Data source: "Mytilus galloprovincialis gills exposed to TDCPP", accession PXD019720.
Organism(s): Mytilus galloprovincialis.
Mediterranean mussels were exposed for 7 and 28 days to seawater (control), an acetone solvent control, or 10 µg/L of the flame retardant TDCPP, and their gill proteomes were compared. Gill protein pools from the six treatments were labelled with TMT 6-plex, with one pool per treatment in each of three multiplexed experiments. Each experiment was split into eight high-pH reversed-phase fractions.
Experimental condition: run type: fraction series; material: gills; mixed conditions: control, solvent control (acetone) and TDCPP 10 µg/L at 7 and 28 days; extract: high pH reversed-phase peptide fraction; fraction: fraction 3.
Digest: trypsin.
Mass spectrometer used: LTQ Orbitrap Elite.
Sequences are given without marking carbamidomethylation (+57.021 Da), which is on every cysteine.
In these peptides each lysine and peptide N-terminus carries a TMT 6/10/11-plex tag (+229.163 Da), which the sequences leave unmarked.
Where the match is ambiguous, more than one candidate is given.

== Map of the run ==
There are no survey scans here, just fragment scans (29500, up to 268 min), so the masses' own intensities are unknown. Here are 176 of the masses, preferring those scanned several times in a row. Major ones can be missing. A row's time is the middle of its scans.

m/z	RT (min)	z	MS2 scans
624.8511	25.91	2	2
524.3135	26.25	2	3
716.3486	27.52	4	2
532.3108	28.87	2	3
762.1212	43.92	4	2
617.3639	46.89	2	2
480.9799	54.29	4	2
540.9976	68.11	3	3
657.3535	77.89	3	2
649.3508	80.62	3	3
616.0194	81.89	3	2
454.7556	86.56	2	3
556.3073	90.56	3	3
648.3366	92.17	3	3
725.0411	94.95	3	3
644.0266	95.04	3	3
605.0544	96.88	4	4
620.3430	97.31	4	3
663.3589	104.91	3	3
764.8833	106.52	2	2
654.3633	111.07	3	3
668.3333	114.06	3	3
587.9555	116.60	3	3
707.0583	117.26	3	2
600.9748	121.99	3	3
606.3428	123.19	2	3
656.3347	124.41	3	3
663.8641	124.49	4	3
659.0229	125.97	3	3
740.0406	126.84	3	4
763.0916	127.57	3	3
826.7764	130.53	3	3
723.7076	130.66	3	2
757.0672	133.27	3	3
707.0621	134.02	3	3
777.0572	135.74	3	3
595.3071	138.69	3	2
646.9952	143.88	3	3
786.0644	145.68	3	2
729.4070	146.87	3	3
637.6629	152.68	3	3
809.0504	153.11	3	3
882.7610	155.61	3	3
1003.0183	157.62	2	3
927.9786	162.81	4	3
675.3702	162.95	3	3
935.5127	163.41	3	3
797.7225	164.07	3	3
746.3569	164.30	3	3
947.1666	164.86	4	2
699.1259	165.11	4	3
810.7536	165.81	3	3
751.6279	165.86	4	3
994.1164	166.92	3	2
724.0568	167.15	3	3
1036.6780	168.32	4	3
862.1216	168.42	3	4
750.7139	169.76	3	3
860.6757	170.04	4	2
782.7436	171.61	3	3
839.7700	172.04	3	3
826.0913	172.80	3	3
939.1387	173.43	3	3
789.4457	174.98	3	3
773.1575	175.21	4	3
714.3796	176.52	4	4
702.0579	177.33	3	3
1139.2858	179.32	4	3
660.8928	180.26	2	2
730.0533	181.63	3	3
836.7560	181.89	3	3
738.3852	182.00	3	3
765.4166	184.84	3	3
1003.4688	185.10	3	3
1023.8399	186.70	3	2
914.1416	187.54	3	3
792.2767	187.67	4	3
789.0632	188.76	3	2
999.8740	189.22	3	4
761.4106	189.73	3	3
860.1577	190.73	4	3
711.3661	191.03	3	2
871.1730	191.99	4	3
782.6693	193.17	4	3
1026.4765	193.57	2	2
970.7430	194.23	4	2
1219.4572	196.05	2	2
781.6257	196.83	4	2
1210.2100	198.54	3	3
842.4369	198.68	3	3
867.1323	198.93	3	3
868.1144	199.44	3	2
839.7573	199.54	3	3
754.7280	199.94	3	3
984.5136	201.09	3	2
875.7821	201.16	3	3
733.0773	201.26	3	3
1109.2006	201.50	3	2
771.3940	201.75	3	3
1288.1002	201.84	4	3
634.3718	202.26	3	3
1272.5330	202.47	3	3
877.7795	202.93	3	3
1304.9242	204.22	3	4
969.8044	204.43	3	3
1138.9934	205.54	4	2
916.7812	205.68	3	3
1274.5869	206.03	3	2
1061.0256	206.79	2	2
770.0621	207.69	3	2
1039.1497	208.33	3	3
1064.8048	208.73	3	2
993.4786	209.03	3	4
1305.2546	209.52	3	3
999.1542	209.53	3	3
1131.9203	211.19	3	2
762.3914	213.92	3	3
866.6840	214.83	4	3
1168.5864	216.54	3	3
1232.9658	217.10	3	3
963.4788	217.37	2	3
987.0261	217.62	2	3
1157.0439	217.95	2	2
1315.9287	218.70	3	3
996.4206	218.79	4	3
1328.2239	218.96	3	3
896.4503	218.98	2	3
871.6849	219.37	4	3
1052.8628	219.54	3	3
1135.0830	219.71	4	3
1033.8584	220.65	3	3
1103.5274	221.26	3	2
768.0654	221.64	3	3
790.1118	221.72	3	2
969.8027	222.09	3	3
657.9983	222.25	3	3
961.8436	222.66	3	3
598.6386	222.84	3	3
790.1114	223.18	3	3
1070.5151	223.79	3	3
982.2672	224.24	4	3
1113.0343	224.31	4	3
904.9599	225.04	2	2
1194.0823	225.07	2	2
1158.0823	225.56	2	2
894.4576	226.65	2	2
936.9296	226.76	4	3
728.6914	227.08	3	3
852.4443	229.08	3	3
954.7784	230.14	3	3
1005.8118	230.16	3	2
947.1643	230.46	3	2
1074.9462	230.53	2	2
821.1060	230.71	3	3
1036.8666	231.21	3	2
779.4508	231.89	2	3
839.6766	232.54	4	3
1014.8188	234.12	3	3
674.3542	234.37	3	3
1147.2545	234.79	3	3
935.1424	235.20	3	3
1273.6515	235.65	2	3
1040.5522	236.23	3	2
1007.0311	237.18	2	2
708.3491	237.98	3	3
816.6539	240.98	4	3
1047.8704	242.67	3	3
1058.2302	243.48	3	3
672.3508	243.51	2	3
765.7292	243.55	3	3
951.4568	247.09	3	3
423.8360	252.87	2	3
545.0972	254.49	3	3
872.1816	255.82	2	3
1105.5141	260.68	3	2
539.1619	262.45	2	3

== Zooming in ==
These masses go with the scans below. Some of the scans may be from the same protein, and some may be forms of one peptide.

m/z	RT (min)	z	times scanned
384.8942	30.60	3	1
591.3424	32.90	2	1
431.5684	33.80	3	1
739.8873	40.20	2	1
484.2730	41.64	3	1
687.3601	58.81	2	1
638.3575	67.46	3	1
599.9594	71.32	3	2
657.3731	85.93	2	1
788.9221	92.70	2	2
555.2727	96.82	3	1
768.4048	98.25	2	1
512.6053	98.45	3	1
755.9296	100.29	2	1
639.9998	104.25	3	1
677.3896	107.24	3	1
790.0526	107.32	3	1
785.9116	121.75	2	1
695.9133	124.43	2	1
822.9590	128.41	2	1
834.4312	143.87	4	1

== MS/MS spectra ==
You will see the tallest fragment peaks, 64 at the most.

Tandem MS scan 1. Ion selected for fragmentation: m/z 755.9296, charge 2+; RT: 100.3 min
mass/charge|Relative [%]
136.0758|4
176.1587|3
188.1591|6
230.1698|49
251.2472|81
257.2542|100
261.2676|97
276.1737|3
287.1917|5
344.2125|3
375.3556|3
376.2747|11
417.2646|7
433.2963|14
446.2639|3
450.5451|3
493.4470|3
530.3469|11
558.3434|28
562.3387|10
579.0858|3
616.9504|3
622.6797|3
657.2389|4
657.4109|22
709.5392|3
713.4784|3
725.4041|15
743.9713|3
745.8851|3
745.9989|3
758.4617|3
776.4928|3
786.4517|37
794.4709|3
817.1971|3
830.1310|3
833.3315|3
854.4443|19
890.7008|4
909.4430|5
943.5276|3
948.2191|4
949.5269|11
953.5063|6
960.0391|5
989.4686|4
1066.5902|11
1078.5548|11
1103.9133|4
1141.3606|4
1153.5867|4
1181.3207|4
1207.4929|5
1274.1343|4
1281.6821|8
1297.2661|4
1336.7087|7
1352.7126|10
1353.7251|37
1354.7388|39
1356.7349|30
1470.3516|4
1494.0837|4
Fragment assignments:
cleaved tag: 230.1698
b6: 786.4517
b4: 558.3434
b5: 657.4109
y5: 854.4443
y4: 725.4041
y2: 433.2963
a4: 530.3469
y7: 1066.5902
b8: 1078.5548
b7: 949.5269
y1: 376.2747
y3: 562.3387
a3: 417.2646
y6: 953.5063
b1: 287.1917
imm(Y): 136.0758
a6: 758.4617
b2: 344.2125
Call: GGTLVEYEGK
Match probability: 0.99

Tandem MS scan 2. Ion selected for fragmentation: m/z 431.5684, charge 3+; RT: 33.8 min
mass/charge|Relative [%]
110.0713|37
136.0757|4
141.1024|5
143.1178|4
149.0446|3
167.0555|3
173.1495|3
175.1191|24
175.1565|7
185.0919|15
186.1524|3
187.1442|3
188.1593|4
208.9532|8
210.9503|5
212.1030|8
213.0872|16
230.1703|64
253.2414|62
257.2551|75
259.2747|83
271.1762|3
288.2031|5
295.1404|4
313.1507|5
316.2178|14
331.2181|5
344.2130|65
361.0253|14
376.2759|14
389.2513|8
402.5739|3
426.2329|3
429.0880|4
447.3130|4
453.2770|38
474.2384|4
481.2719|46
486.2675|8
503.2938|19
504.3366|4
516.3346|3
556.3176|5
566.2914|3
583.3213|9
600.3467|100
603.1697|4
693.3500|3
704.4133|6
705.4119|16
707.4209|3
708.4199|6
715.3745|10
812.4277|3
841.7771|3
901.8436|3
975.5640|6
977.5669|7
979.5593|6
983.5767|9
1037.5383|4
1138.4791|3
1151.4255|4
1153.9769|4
Fragment assignments:
y5: 600.3467
b1: 344.2130
cleaved tag: 230.1703
b2: 481.2719
a2: 453.2770
imm(H): 110.0713
y1: 175.1191
y4: 503.2938
internal-PD: 213.0872
internal-PD-CO: 185.0919
a1: 316.2178
y6: 715.3745
y5-NH3: 583.3213
y4-NH3: 486.2675
y3: 389.2513
internal-PN: 212.1030
y2: 288.2031
internal-PNT: 313.1507
internal-PNT-H2O: 295.1404
y2-NH3: 271.1762
y7: 812.4277
b4: 693.3500
internal-PNTL: 426.2329
Call: NHPDPNTLR
Match probability: 0.99

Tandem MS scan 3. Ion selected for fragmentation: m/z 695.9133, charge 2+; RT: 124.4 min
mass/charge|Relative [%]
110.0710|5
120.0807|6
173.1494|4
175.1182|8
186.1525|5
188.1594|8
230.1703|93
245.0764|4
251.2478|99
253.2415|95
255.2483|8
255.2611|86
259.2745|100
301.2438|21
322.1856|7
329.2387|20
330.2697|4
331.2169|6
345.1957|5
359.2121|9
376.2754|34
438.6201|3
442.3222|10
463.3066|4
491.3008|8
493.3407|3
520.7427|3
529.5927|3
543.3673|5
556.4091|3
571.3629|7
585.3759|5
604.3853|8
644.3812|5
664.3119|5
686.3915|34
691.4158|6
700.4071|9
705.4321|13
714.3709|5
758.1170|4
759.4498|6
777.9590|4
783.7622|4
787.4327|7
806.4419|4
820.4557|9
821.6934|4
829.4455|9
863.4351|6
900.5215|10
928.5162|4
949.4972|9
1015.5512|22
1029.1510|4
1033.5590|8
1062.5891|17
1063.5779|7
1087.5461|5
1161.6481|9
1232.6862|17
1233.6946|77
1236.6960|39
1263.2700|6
Fragment assignments:
cleaved tag: 230.1703
y1: 376.2754
b4: 686.3915
b7: 1015.5512
a1: 301.2438
b1: 329.2387
y7: 1062.5891
y4: 705.4321
b6: 900.5215
b2: 442.3222
y5: 820.4557
y6: 949.4972
y3: 604.3853
y2: 491.3008
b5: 787.4327
b3: 571.3629
a3: 543.3673
Call: VLEDTLDK
Match probability: 0.95

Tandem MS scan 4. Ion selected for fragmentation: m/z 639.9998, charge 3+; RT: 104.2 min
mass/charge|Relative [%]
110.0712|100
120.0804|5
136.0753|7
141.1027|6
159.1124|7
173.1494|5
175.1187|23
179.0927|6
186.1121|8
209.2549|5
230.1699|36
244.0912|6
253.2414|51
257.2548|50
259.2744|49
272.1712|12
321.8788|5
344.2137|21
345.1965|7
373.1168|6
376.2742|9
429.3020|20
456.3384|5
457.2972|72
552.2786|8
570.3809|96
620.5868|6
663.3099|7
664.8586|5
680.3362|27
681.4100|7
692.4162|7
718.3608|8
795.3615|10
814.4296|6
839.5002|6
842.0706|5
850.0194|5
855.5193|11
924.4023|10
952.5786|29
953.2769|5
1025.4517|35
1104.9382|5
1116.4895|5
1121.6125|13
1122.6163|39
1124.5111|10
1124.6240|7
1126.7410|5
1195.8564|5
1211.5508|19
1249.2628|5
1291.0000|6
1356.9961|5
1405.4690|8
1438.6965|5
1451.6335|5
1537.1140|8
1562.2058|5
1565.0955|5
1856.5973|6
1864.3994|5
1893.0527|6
Fragment assignments:
imm(H): 110.0712
b3: 570.3809
b2: 457.2972
cleaved tag: 230.1699
y8: 1025.4517
y5: 680.3362
y1: 175.1187
b1: 344.2137
a2: 429.3020
y10: 1211.5508
y7: 924.4023
y9: 1124.5111
y6: 795.3615
y4: 552.2786
y5-NH3: 663.3099
internal-DQ: 244.0912
imm(F): 120.0804
Call: NIIHSVTEDQFTER
Match probability: 0.99

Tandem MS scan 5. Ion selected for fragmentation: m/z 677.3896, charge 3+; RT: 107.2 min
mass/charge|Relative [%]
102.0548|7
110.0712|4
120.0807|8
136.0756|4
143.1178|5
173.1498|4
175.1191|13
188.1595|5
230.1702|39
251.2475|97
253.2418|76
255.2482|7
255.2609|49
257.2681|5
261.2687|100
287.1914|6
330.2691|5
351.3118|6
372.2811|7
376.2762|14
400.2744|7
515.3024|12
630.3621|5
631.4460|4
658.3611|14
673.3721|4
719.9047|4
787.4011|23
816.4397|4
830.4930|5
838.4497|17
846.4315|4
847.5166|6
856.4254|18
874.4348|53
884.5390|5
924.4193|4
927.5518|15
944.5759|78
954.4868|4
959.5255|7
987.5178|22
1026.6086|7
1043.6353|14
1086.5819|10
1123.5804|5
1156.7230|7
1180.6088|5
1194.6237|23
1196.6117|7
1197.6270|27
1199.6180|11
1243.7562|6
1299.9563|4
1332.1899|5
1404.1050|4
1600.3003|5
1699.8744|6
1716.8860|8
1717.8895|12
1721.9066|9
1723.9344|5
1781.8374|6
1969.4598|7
Fragment assignments:
y6: 944.5759
b6: 874.4348
cleaved tag: 230.1702
b5: 787.4011
b7: 987.5178
b6-H2O: 856.4254
y6-NH3: 927.5518
b4: 658.3611
y7: 1043.6353
y1: 175.1191
b8: 1086.5819
y8: 1156.7230
a7: 959.5255
imm(E): 102.0548
a2: 372.2811
b2: 400.2744
y7-NH3: 1026.6086
y9: 1243.7562
b1: 287.1914
y5: 847.5166
a4: 630.3621
y5-NH3: 830.4930
y3: 631.4460
Call: GIEEESIVPSEVKR
Match probability: 0.99

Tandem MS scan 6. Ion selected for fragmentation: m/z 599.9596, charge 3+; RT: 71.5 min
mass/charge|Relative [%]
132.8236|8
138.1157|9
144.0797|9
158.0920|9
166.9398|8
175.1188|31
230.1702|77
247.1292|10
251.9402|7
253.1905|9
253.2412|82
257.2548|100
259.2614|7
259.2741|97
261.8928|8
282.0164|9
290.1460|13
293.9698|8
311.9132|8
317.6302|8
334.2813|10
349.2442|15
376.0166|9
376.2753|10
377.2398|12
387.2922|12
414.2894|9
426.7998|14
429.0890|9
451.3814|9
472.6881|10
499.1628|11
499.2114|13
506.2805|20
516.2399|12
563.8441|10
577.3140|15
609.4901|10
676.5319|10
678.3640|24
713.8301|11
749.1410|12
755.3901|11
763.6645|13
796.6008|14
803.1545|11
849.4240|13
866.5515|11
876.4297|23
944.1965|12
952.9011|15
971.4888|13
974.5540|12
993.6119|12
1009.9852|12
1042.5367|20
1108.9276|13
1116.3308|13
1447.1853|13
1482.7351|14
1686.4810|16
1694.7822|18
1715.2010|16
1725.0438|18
Fragment assignments:
cleaved tag: 230.1702
y1: 175.1188
b4: 678.3640
b6-CH4SO: 876.4297
b2: 506.2805
a1: 349.2442
b3: 577.3140
y4-NH3: 499.2114
y2: 290.1460
y4: 516.2399
b1: 377.2398
y1-NH3: 158.0920
Call: FEATM[Oxidation]DSVRPEDR
Match probability: 0.99

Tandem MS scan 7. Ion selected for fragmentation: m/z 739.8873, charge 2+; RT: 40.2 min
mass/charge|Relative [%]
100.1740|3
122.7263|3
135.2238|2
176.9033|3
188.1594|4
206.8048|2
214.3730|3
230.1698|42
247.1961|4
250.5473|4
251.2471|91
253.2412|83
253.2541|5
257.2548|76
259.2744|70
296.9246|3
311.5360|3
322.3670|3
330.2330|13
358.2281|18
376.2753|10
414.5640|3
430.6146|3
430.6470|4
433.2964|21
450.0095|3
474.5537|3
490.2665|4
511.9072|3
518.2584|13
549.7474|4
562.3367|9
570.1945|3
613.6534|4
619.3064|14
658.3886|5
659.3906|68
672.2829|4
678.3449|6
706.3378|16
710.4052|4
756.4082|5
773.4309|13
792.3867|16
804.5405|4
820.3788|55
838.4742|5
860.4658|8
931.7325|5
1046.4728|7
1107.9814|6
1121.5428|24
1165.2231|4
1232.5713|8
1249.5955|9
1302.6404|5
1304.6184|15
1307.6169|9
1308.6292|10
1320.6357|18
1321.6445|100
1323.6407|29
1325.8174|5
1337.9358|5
Fragment assignments:
y4: 659.3906
b5: 820.3788
cleaved tag: 230.1698
y8: 1121.5428
y2: 433.2964
b1: 358.2281
b4: 706.3378
a5: 792.3867
b3: 619.3064
a1: 330.2330
b2: 518.2584
y5: 773.4309
y1: 376.2753
y3: 562.3367
y6: 860.4658
b7: 1046.4728
a4: 678.3449
y5-NH3: 756.4082
a2: 490.2665
Call: QCTSNPEGK
Match probability: 0.99

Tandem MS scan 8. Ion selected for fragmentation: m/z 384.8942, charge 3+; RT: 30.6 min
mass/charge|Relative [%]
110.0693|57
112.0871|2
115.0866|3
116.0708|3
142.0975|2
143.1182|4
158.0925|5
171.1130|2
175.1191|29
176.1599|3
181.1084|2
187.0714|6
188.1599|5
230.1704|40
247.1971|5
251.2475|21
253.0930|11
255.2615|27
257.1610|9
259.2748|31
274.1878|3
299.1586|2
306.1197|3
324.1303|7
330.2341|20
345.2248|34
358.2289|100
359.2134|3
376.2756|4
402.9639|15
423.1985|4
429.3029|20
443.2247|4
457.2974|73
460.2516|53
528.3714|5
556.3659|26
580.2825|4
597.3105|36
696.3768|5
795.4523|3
Fragment assignments:
b1: 358.2289
b2: 457.2974
imm(H): 110.0693
y4: 460.2516
cleaved tag: 230.1704
y5: 597.3105
y3: 345.2248
y1: 175.1191
b3: 556.3659
a2: 429.3029
a1: 330.2341
internal-HD: 253.0930
y2-NH3: 257.1610
internal-HDA: 324.1303
internal-DA: 187.0714
y6: 696.3768
y1-NH3: 158.0925
a3: 528.3714
internal-AV-CO: 143.1182
y5-NH3: 580.2825
internal-VHDA: 423.1985
y4-NH3: 443.2247
y7: 795.4523
y2: 274.1878
internal-AV: 171.1130
y5^2+: 299.1586
imm(R-NH3): 112.0871
Call: QVVHDAVR
Match probability: 0.99

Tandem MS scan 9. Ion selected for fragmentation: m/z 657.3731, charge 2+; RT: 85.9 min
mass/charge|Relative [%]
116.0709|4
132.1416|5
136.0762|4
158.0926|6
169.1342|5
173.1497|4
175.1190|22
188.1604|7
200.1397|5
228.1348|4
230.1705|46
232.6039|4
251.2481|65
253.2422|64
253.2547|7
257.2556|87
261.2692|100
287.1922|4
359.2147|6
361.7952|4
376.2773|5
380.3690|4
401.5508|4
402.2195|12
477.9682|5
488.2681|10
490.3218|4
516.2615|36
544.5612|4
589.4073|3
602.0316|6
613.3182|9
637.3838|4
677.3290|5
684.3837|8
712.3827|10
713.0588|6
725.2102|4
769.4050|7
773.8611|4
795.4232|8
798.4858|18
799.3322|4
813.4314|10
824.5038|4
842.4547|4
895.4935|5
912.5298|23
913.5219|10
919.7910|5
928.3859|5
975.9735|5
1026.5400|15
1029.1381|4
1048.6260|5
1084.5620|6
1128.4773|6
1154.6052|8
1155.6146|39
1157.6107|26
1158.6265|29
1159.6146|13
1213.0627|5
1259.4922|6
Fragment assignments:
cleaved tag: 230.1705
b3: 516.2615
y8: 912.5298
y1: 175.1190
y7: 798.4858
b8: 1026.5400
b2: 402.2195
a3: 488.2681
b5: 712.3827
b6: 813.4314
b4: 613.3182
a5: 684.3837
b6-H2O: 795.4232
y1-NH3: 158.0926
y8-NH3: 895.4935
b1: 287.1922
Call: GDNPVTVNIR
Match probability: 0.99

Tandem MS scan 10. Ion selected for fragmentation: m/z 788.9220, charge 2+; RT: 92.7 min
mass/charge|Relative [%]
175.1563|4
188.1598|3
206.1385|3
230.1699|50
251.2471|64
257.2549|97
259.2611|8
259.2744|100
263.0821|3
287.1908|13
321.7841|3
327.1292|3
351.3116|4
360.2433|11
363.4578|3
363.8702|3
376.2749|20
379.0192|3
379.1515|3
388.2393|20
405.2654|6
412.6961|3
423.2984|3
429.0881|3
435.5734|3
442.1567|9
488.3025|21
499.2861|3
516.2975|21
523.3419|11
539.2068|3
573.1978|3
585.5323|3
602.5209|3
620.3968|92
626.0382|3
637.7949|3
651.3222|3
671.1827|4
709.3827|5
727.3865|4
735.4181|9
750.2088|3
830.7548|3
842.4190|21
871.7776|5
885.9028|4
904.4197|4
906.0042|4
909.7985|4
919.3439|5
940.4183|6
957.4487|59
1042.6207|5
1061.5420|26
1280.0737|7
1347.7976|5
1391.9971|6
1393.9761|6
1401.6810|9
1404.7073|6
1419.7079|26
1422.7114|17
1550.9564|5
Fragment assignments:
y3: 620.3968
b7: 957.4487
cleaved tag: 230.1699
y7: 1061.5420
b6: 842.4190
a3: 488.3025
b3: 516.2975
b2: 388.2393
y1: 376.2749
b1: 287.1908
a2: 360.2433
y2: 523.3419
internal-PNDD: 442.1567
y4: 735.4181
b7-NH3: 940.4183
b5-H2O: 709.3827
b5: 727.3865
internal-PNDDP: 539.2068
internal-PND: 327.1292
Call: GTQPNDDPFK
Match probability: 0.99

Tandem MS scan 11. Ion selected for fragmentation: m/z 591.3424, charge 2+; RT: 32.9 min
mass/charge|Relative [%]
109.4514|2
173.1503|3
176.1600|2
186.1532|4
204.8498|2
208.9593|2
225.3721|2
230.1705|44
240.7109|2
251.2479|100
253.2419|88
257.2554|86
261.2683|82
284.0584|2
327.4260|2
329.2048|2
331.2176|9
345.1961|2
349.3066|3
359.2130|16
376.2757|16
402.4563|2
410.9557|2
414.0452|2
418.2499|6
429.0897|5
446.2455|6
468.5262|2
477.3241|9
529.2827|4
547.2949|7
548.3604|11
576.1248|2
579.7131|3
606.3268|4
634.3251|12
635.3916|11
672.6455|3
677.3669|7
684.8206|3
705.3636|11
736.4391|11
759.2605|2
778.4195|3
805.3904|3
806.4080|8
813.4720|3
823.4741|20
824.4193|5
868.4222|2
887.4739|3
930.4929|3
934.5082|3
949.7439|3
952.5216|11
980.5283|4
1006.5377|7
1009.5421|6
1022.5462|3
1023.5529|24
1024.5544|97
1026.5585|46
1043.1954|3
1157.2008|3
Fragment assignments:
cleaved tag: 230.1705
y6: 823.4741
b1: 359.2130
y1: 376.2757
b4: 634.3251
b5: 705.3636
y5: 736.4391
y3: 548.3604
y4: 635.3916
a1: 331.2176
y2: 477.3241
b6: 806.4080
b3: 547.2949
a5: 677.3669
b2: 446.2455
a2: 418.2499
b3-H2O: 529.2827
a4: 606.3268
a6: 778.4195
Call: ESTSATK
Match probability: 0.99

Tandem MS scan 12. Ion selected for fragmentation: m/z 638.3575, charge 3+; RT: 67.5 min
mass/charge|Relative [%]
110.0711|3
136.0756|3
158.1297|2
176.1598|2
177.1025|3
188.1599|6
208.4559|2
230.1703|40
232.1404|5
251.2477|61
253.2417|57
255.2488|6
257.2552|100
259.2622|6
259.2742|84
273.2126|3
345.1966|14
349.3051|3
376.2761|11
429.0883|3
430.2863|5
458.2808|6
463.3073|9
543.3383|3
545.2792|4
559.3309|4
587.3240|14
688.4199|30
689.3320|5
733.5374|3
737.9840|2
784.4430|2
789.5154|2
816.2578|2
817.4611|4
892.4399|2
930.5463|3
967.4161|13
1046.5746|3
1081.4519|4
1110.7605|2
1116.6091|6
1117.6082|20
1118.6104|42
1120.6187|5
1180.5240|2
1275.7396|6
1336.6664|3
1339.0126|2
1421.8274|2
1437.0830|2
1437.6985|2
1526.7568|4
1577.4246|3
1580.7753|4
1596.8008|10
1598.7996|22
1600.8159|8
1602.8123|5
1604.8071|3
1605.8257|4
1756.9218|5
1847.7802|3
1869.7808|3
Fragment assignments:
cleaved tag: 230.1703
b7: 967.4161
y1: 376.2761
b5: 689.3320
b8: 1081.4519
b3: 545.2792
imm(Y): 136.0756
y2: 733.5374
b9: 1180.5240
Call: GEEGSYDNVKK
Match probability: 0.90

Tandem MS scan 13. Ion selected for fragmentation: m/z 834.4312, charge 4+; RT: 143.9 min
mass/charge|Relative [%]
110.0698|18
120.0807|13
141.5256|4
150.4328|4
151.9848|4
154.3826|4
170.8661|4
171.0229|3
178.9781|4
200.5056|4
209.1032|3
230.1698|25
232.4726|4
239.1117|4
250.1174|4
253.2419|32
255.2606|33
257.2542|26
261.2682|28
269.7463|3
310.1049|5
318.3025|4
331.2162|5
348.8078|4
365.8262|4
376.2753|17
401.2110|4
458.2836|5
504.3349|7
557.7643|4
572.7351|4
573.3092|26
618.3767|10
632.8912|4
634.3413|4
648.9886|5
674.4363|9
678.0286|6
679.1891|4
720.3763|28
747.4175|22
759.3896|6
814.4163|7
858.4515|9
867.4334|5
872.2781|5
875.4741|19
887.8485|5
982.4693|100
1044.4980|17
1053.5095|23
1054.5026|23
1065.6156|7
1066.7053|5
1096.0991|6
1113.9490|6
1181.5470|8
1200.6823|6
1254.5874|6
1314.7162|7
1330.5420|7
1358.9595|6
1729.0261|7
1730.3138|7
Fragment assignments:
b6: 982.4693
b4: 720.3763
b3: 573.3092
cleaved tag: 230.1698
b7: 1053.5095
y4: 747.4175
y5: 875.4741
imm(H): 110.0698
y1: 376.2753
imm(F): 120.0807
y3: 618.3767
y5-NH3: 858.4515
y2: 504.3349
a1: 331.2162
b5: 867.4334
b2: 458.2836
internal-HT: 239.1117
internal-AH: 209.1032
Call: EVDFFDAHTEDKEPDLIQENQK
Match probability: 0.99

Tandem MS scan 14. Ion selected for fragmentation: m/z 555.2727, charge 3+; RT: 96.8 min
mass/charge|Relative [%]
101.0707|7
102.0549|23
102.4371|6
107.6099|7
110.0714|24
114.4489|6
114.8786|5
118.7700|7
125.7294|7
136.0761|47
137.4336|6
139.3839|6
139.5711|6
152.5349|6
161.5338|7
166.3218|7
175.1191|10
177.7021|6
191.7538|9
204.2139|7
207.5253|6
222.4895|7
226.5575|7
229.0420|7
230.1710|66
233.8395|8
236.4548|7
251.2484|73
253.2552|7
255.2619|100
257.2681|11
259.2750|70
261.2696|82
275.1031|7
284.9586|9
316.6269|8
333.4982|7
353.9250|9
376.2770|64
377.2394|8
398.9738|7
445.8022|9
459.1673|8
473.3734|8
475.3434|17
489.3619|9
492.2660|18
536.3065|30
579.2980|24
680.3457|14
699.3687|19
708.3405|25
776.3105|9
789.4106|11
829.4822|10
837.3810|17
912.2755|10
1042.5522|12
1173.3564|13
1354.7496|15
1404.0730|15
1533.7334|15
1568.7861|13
Fragment assignments:
cleaved tag: 230.1710
y1: 376.2770
imm(Y): 136.0761
y2: 536.3065
b4: 708.3405
b3: 579.2980
imm(E): 102.0549
y3: 699.3687
b2: 492.2660
b5: 837.3810
a4: 680.3457
b1: 377.2394
imm(Q): 101.0707
Call: FDSEEQYCK
Match probability: 0.99

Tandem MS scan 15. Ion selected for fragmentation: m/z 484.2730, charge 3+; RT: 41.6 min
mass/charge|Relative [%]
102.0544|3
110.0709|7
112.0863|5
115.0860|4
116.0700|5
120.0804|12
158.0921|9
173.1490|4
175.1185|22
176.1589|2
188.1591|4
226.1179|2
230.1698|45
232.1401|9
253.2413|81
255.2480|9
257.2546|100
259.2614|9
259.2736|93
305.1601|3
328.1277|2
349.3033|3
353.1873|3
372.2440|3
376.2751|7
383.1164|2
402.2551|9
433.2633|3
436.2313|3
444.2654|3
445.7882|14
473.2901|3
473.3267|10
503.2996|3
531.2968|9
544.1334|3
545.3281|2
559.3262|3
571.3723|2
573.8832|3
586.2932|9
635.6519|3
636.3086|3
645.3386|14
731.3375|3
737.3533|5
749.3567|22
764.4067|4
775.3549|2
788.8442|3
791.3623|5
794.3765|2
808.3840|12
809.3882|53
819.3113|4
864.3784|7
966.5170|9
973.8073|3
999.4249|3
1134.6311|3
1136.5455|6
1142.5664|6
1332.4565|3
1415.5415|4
Fragment assignments:
cleaved tag: 230.1698
y1: 175.1185
y6: 749.3567
y5: 586.2932
y2: 232.1401
y1-NH3: 158.0921
y7: 864.3784
imm(R-NH3): 112.0863
imm(E): 102.0544
b3^2+: 433.2633
Call: KDYPQEGR
Match probability: 0.80
Other contenders: something else, 0.20

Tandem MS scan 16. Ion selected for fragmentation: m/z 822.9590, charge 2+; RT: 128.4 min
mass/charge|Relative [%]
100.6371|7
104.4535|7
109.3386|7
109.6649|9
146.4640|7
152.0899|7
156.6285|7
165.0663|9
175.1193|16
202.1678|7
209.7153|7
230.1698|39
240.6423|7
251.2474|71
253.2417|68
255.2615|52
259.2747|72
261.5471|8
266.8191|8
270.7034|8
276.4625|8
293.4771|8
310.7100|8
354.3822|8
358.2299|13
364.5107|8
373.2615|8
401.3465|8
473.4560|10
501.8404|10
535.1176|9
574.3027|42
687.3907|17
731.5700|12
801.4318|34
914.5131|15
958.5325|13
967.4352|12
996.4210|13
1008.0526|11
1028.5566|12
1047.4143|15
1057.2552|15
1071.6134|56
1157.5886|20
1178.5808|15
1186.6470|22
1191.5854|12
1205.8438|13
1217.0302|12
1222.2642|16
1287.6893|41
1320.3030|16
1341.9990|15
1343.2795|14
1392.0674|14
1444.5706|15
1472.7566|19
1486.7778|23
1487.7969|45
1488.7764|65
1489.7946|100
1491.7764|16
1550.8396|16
Fragment assignments:
y9: 1071.6134
b3: 574.3027
y11: 1287.6893
cleaved tag: 230.1698
b5: 801.4318
y10: 1186.6470
b8: 1157.5886
b4: 687.3907
y1: 175.1193
b6: 914.5131
b1: 358.2299
y8: 958.5325
b7: 1028.5566
Call: QTDLNLNEVITR
Match probability: 0.99

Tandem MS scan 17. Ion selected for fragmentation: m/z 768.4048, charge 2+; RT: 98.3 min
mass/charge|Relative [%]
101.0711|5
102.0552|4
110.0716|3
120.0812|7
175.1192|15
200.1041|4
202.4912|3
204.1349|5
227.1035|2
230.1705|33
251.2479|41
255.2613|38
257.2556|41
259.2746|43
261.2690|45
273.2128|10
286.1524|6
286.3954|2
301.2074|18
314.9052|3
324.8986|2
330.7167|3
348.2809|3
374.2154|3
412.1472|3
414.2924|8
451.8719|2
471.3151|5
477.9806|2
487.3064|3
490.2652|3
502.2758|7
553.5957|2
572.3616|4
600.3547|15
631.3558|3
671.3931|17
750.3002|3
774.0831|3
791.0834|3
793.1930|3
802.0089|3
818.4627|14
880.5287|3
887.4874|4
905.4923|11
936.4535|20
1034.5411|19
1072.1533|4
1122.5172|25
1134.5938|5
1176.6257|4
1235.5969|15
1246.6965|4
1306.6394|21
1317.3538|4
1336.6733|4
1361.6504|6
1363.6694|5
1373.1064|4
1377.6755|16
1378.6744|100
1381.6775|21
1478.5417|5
Fragment assignments:
cleaved tag: 230.1705
y10: 1122.5172
y8: 936.4535
b8: 1034.5411
b1: 301.2074
b5: 671.3931
y1: 175.1192
b4: 600.3547
y11: 1235.5969
b6: 818.4627
b7: 905.4923
a1: 273.2128
b2: 414.2924
y4: 502.2758
imm(F): 120.0812
y2-NH3: 286.1524
imm(Q): 101.0711
b3: 471.3151
b7-H2O: 887.4874
imm(E): 102.0552
a4: 572.3616
y3: 374.2154
Call: ALGEAFSEQAQR
Match probability: 0.99

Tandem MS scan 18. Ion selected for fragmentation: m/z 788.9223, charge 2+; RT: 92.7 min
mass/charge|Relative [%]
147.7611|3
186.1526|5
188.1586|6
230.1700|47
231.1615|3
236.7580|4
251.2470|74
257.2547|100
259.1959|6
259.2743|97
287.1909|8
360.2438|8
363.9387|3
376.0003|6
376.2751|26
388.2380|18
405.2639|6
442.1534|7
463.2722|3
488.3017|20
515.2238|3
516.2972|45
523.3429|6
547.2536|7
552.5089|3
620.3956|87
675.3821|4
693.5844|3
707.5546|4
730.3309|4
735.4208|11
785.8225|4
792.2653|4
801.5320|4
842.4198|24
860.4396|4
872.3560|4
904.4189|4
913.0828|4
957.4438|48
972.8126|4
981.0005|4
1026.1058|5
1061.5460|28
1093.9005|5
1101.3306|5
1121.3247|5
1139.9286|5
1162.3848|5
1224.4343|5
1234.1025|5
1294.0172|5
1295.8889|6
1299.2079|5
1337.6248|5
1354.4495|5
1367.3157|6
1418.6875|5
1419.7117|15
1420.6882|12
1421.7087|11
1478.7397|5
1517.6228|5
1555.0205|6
Same precursor as scan 10 and at about the same time. The peaks in common include scan 10's b3, b6, b7, y1, y2, y3, y4 and y7.
Fragment assignments:
y3: 620.3956
b7: 957.4438
cleaved tag: 230.1700
b3: 516.2972
y7: 1061.5460
y1: 376.2751
b6: 842.4198
a3: 488.3017
b2: 388.2380
y4: 735.4208
a2: 360.2438
b1: 287.1909
internal-PNDD: 442.1534
y2: 523.3429
a1: 259.1959
Call: GTQPNDDPFK
Match probability: 0.99

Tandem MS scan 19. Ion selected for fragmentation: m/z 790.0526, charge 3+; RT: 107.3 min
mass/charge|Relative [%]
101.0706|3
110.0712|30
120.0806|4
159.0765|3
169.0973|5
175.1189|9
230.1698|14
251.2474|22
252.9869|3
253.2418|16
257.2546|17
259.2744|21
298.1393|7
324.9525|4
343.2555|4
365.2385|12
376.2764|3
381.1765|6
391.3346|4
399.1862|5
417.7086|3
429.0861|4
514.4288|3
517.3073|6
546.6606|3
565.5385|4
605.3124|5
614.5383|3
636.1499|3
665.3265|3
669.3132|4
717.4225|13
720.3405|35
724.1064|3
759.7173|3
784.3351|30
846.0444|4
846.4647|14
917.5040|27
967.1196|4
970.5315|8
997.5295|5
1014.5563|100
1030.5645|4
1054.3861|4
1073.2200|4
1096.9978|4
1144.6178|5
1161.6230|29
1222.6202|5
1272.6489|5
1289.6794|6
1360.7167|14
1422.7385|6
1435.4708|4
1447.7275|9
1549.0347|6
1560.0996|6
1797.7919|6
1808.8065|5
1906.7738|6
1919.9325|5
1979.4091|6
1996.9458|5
Fragment assignments:
y9: 1014.5563
b4-CH4SO: 720.3405
b4: 784.3351
imm(H): 110.0712
y10: 1161.6230
y8: 917.5040
cleaved tag: 230.1698
y7: 846.4647
y12: 1360.7167
y6: 717.4225
a1: 365.2385
y1: 175.1189
internal-PAE: 298.1393
y11: 1289.6794
y4: 517.3073
b3-CH4SO: 605.3124
y9-NH3: 997.5295
internal-PAET: 399.1862
y11-NH3: 1272.6489
internal-PA: 169.0973
b3: 669.3132
imm(F): 120.0806
internal-SA: 159.0765
imm(Q): 101.0706
Call: YM[Oxidation]EDHSAQFPAETVQTLR
Match probability: 0.99

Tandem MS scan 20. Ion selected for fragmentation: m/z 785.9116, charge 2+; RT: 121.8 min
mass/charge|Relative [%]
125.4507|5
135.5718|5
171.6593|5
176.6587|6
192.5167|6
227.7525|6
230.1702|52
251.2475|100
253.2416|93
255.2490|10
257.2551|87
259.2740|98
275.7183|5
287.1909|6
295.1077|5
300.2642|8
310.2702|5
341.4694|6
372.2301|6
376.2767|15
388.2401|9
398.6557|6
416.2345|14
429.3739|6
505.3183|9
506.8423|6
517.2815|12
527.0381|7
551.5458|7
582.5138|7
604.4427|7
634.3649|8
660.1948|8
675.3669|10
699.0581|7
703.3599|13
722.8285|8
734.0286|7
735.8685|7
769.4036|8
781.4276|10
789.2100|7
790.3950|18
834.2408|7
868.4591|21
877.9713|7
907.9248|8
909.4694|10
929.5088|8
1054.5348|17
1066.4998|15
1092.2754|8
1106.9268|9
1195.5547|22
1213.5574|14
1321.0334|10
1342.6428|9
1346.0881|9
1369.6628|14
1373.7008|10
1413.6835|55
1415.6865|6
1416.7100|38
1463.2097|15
Fragment assignments:
cleaved tag: 230.1702
b8: 1195.5547
y5: 868.4591
b5: 790.3950
y6: 1054.5348
b7: 1066.4998
y1: 376.2767
b2: 416.2345
b4: 703.3599
b3: 517.2815
a4: 675.3669
y4: 781.4276
a2: 388.2401
y2: 505.3183
y3: 634.3649
b1: 287.1909
Call: GETWSFEEK
Match probability: 0.99

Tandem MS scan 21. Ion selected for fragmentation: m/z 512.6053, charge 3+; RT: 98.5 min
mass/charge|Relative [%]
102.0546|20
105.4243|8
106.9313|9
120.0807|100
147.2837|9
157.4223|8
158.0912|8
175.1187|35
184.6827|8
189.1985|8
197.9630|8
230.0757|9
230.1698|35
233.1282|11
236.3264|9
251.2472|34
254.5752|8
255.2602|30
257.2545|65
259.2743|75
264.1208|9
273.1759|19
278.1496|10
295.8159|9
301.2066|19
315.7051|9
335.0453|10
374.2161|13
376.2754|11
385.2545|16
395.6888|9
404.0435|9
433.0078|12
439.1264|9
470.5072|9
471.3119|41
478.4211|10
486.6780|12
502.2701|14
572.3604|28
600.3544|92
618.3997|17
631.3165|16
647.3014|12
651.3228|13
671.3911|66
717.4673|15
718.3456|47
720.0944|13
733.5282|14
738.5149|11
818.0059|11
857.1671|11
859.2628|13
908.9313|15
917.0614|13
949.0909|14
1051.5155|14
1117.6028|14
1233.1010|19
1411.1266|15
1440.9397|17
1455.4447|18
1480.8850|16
Same neutral mass as scan 17, at another charge and at about the same time. The peaks in common include that scan's b1, b3, b4, b5, y1, y3 and y4.
Fragment assignments:
imm(F): 120.0807
b4: 600.3544
b5: 671.3911
y6: 718.3456
b3: 471.3119
y1: 175.1187
cleaved tag: 230.1698
a4: 572.3604
imm(E): 102.0546
b1: 301.2066
y5: 631.3165
y4: 502.2701
y3: 374.2161
y1-NH3: 158.0912
Call: ALGEAFSEQAQR
Match probability: 0.99

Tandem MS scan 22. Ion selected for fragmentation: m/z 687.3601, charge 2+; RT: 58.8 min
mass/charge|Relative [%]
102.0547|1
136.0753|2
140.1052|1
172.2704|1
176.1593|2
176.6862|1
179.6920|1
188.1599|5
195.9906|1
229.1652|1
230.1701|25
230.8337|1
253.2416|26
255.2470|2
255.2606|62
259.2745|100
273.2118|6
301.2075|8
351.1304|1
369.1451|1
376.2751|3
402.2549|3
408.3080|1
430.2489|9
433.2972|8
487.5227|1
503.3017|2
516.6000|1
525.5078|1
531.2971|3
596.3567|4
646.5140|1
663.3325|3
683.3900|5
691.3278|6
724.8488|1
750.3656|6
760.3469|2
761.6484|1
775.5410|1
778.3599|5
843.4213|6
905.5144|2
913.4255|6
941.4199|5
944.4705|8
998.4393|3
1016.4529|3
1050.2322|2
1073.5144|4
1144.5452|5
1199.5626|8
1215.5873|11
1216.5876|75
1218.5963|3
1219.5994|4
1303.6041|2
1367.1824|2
Fragment assignments:
cleaved tag: 230.1701
b2: 430.2489
y6: 944.4705
y2: 433.2972
b1: 301.2075
b4: 691.3278
a5: 750.3656
a6: 913.4255
a1: 273.2118
y5: 843.4213
b5: 778.3599
y4: 683.3900
b6: 941.4199
y3: 596.3567
y7: 1073.5144
y1: 376.2751
a2: 402.2549
a4: 663.3325
b3: 531.2971
b7: 998.4393
b5-H2O: 760.3469
imm(Y): 136.0753
a3: 503.3017
imm(E): 102.0547
Call: AETCSYGK
Match probability: 0.99

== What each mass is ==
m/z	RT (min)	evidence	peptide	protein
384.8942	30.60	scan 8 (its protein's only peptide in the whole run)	QVVHDAVR	Uncharacterized protein (A0A8B6GMJ1) (rests on one peptide)
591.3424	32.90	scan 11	ESTSATK	Arfaptin (A0A8B6EKJ7)
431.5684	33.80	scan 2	NHPDPNTLR	Uncharacterized protein (A0A8B6C5X8)
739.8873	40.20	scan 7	QCTSNPEGK	EF-hand domain-containing protein 1 (A0A8B6DR40)
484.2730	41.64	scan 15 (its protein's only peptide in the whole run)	KDYPQEGR (uncertain)	Uncharacterized protein (A0A8B6ELY5), if the peptide is right (rests on one peptide)
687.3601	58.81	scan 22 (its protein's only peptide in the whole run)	AETCSYGK	MACPF domain-containing protein (A0A8B6CM93) (rests on one peptide)
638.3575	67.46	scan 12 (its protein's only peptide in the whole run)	GEEGSYDNVKK	Solute carrier family 13 (Sodium-dependent dicarboxylate transporter), member 2/3/5 (A0A8B6EQZ9) (rests on one peptide)
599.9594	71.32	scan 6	FEATM[Oxidation]DSVRPEDR	EF-hand domain-containing protein 1 (A0A8B6DR40)
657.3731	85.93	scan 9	GDNPVTVNIR	VWFD domain-containing protein (A0A8B6DL53)
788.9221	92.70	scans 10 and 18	GTQPNDDPFK	Uncharacterized protein (A0A8B6C5X8)
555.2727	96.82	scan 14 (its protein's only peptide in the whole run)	FDSEEQYCK	Kindlin 2 (A0A8B6HSW4) (rests on one peptide)
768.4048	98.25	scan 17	ALGEAFSEQAQR	Arfaptin (A0A8B6EKJ7)
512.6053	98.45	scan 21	ALGEAFSEQAQR	Arfaptin (A0A8B6EKJ7)
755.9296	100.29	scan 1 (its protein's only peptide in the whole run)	GGTLVEYEGK	UTP--glucose-1-phosphate uridylyltransferase (A0A8B6ET33) (rests on one peptide)
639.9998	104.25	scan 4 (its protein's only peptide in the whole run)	NIIHSVTEDQFTER	Uncharacterized protein (A0A8B6GFF5) (rests on one peptide)
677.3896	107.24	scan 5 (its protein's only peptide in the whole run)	GIEEESIVPSEVKR	PDZ domain-containing protein (A0A8B6EFB2) (rests on one peptide)
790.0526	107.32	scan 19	YM[Oxidation]EDHSAQFPAETVQTLR	EF-hand domain-containing protein 1 (A0A8B6DR40)
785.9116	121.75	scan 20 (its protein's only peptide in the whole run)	GETWSFEEK	Peptidyl-prolyl cis-trans isomerase-like 6 (A0A8B6E5K7) (rests on one peptide)
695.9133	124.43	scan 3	VLEDTLDK	Sperm flagellar protein 2 (A0A8B6BM01)
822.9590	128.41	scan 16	QTDLNLNEVITR	Sperm flagellar protein 2 (A0A8B6BM01)
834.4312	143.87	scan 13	EVDFFDAHTEDKEPDLIQENQK	ADP-ribosylation factor GTPase-activating protein 2/3 (A0A8B6GV74)

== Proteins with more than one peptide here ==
- Scans 2, 10 and 18: 2 peptides of Uncharacterized protein (MGAL_10B064317, A0A8B6C5X8). These scans cover residues 45-53 and 70-79 of its 107 residues.
- Scans 3 and 16: 2 peptides of Sperm flagellar protein 2 (MGAL_10B022787, A0A8B6BM01). These scans cover residues 141-152 and 882-889 of its 1887 residues.
- Scans 6, 7 and 19: 3 peptides of EF-hand domain-containing protein 1 (MGAL_10B034900, A0A8B6DR40). These scans cover residues 1574-1586, 1667-1684 and 1773-1781 of its 1794 residues.
- Scans 11, 17 and 21: 2 peptides of Arfaptin (MGAL_10B009913, A0A8B6EKJ7). These scans cover residues 173-184 and 261-267 of its 350 residues.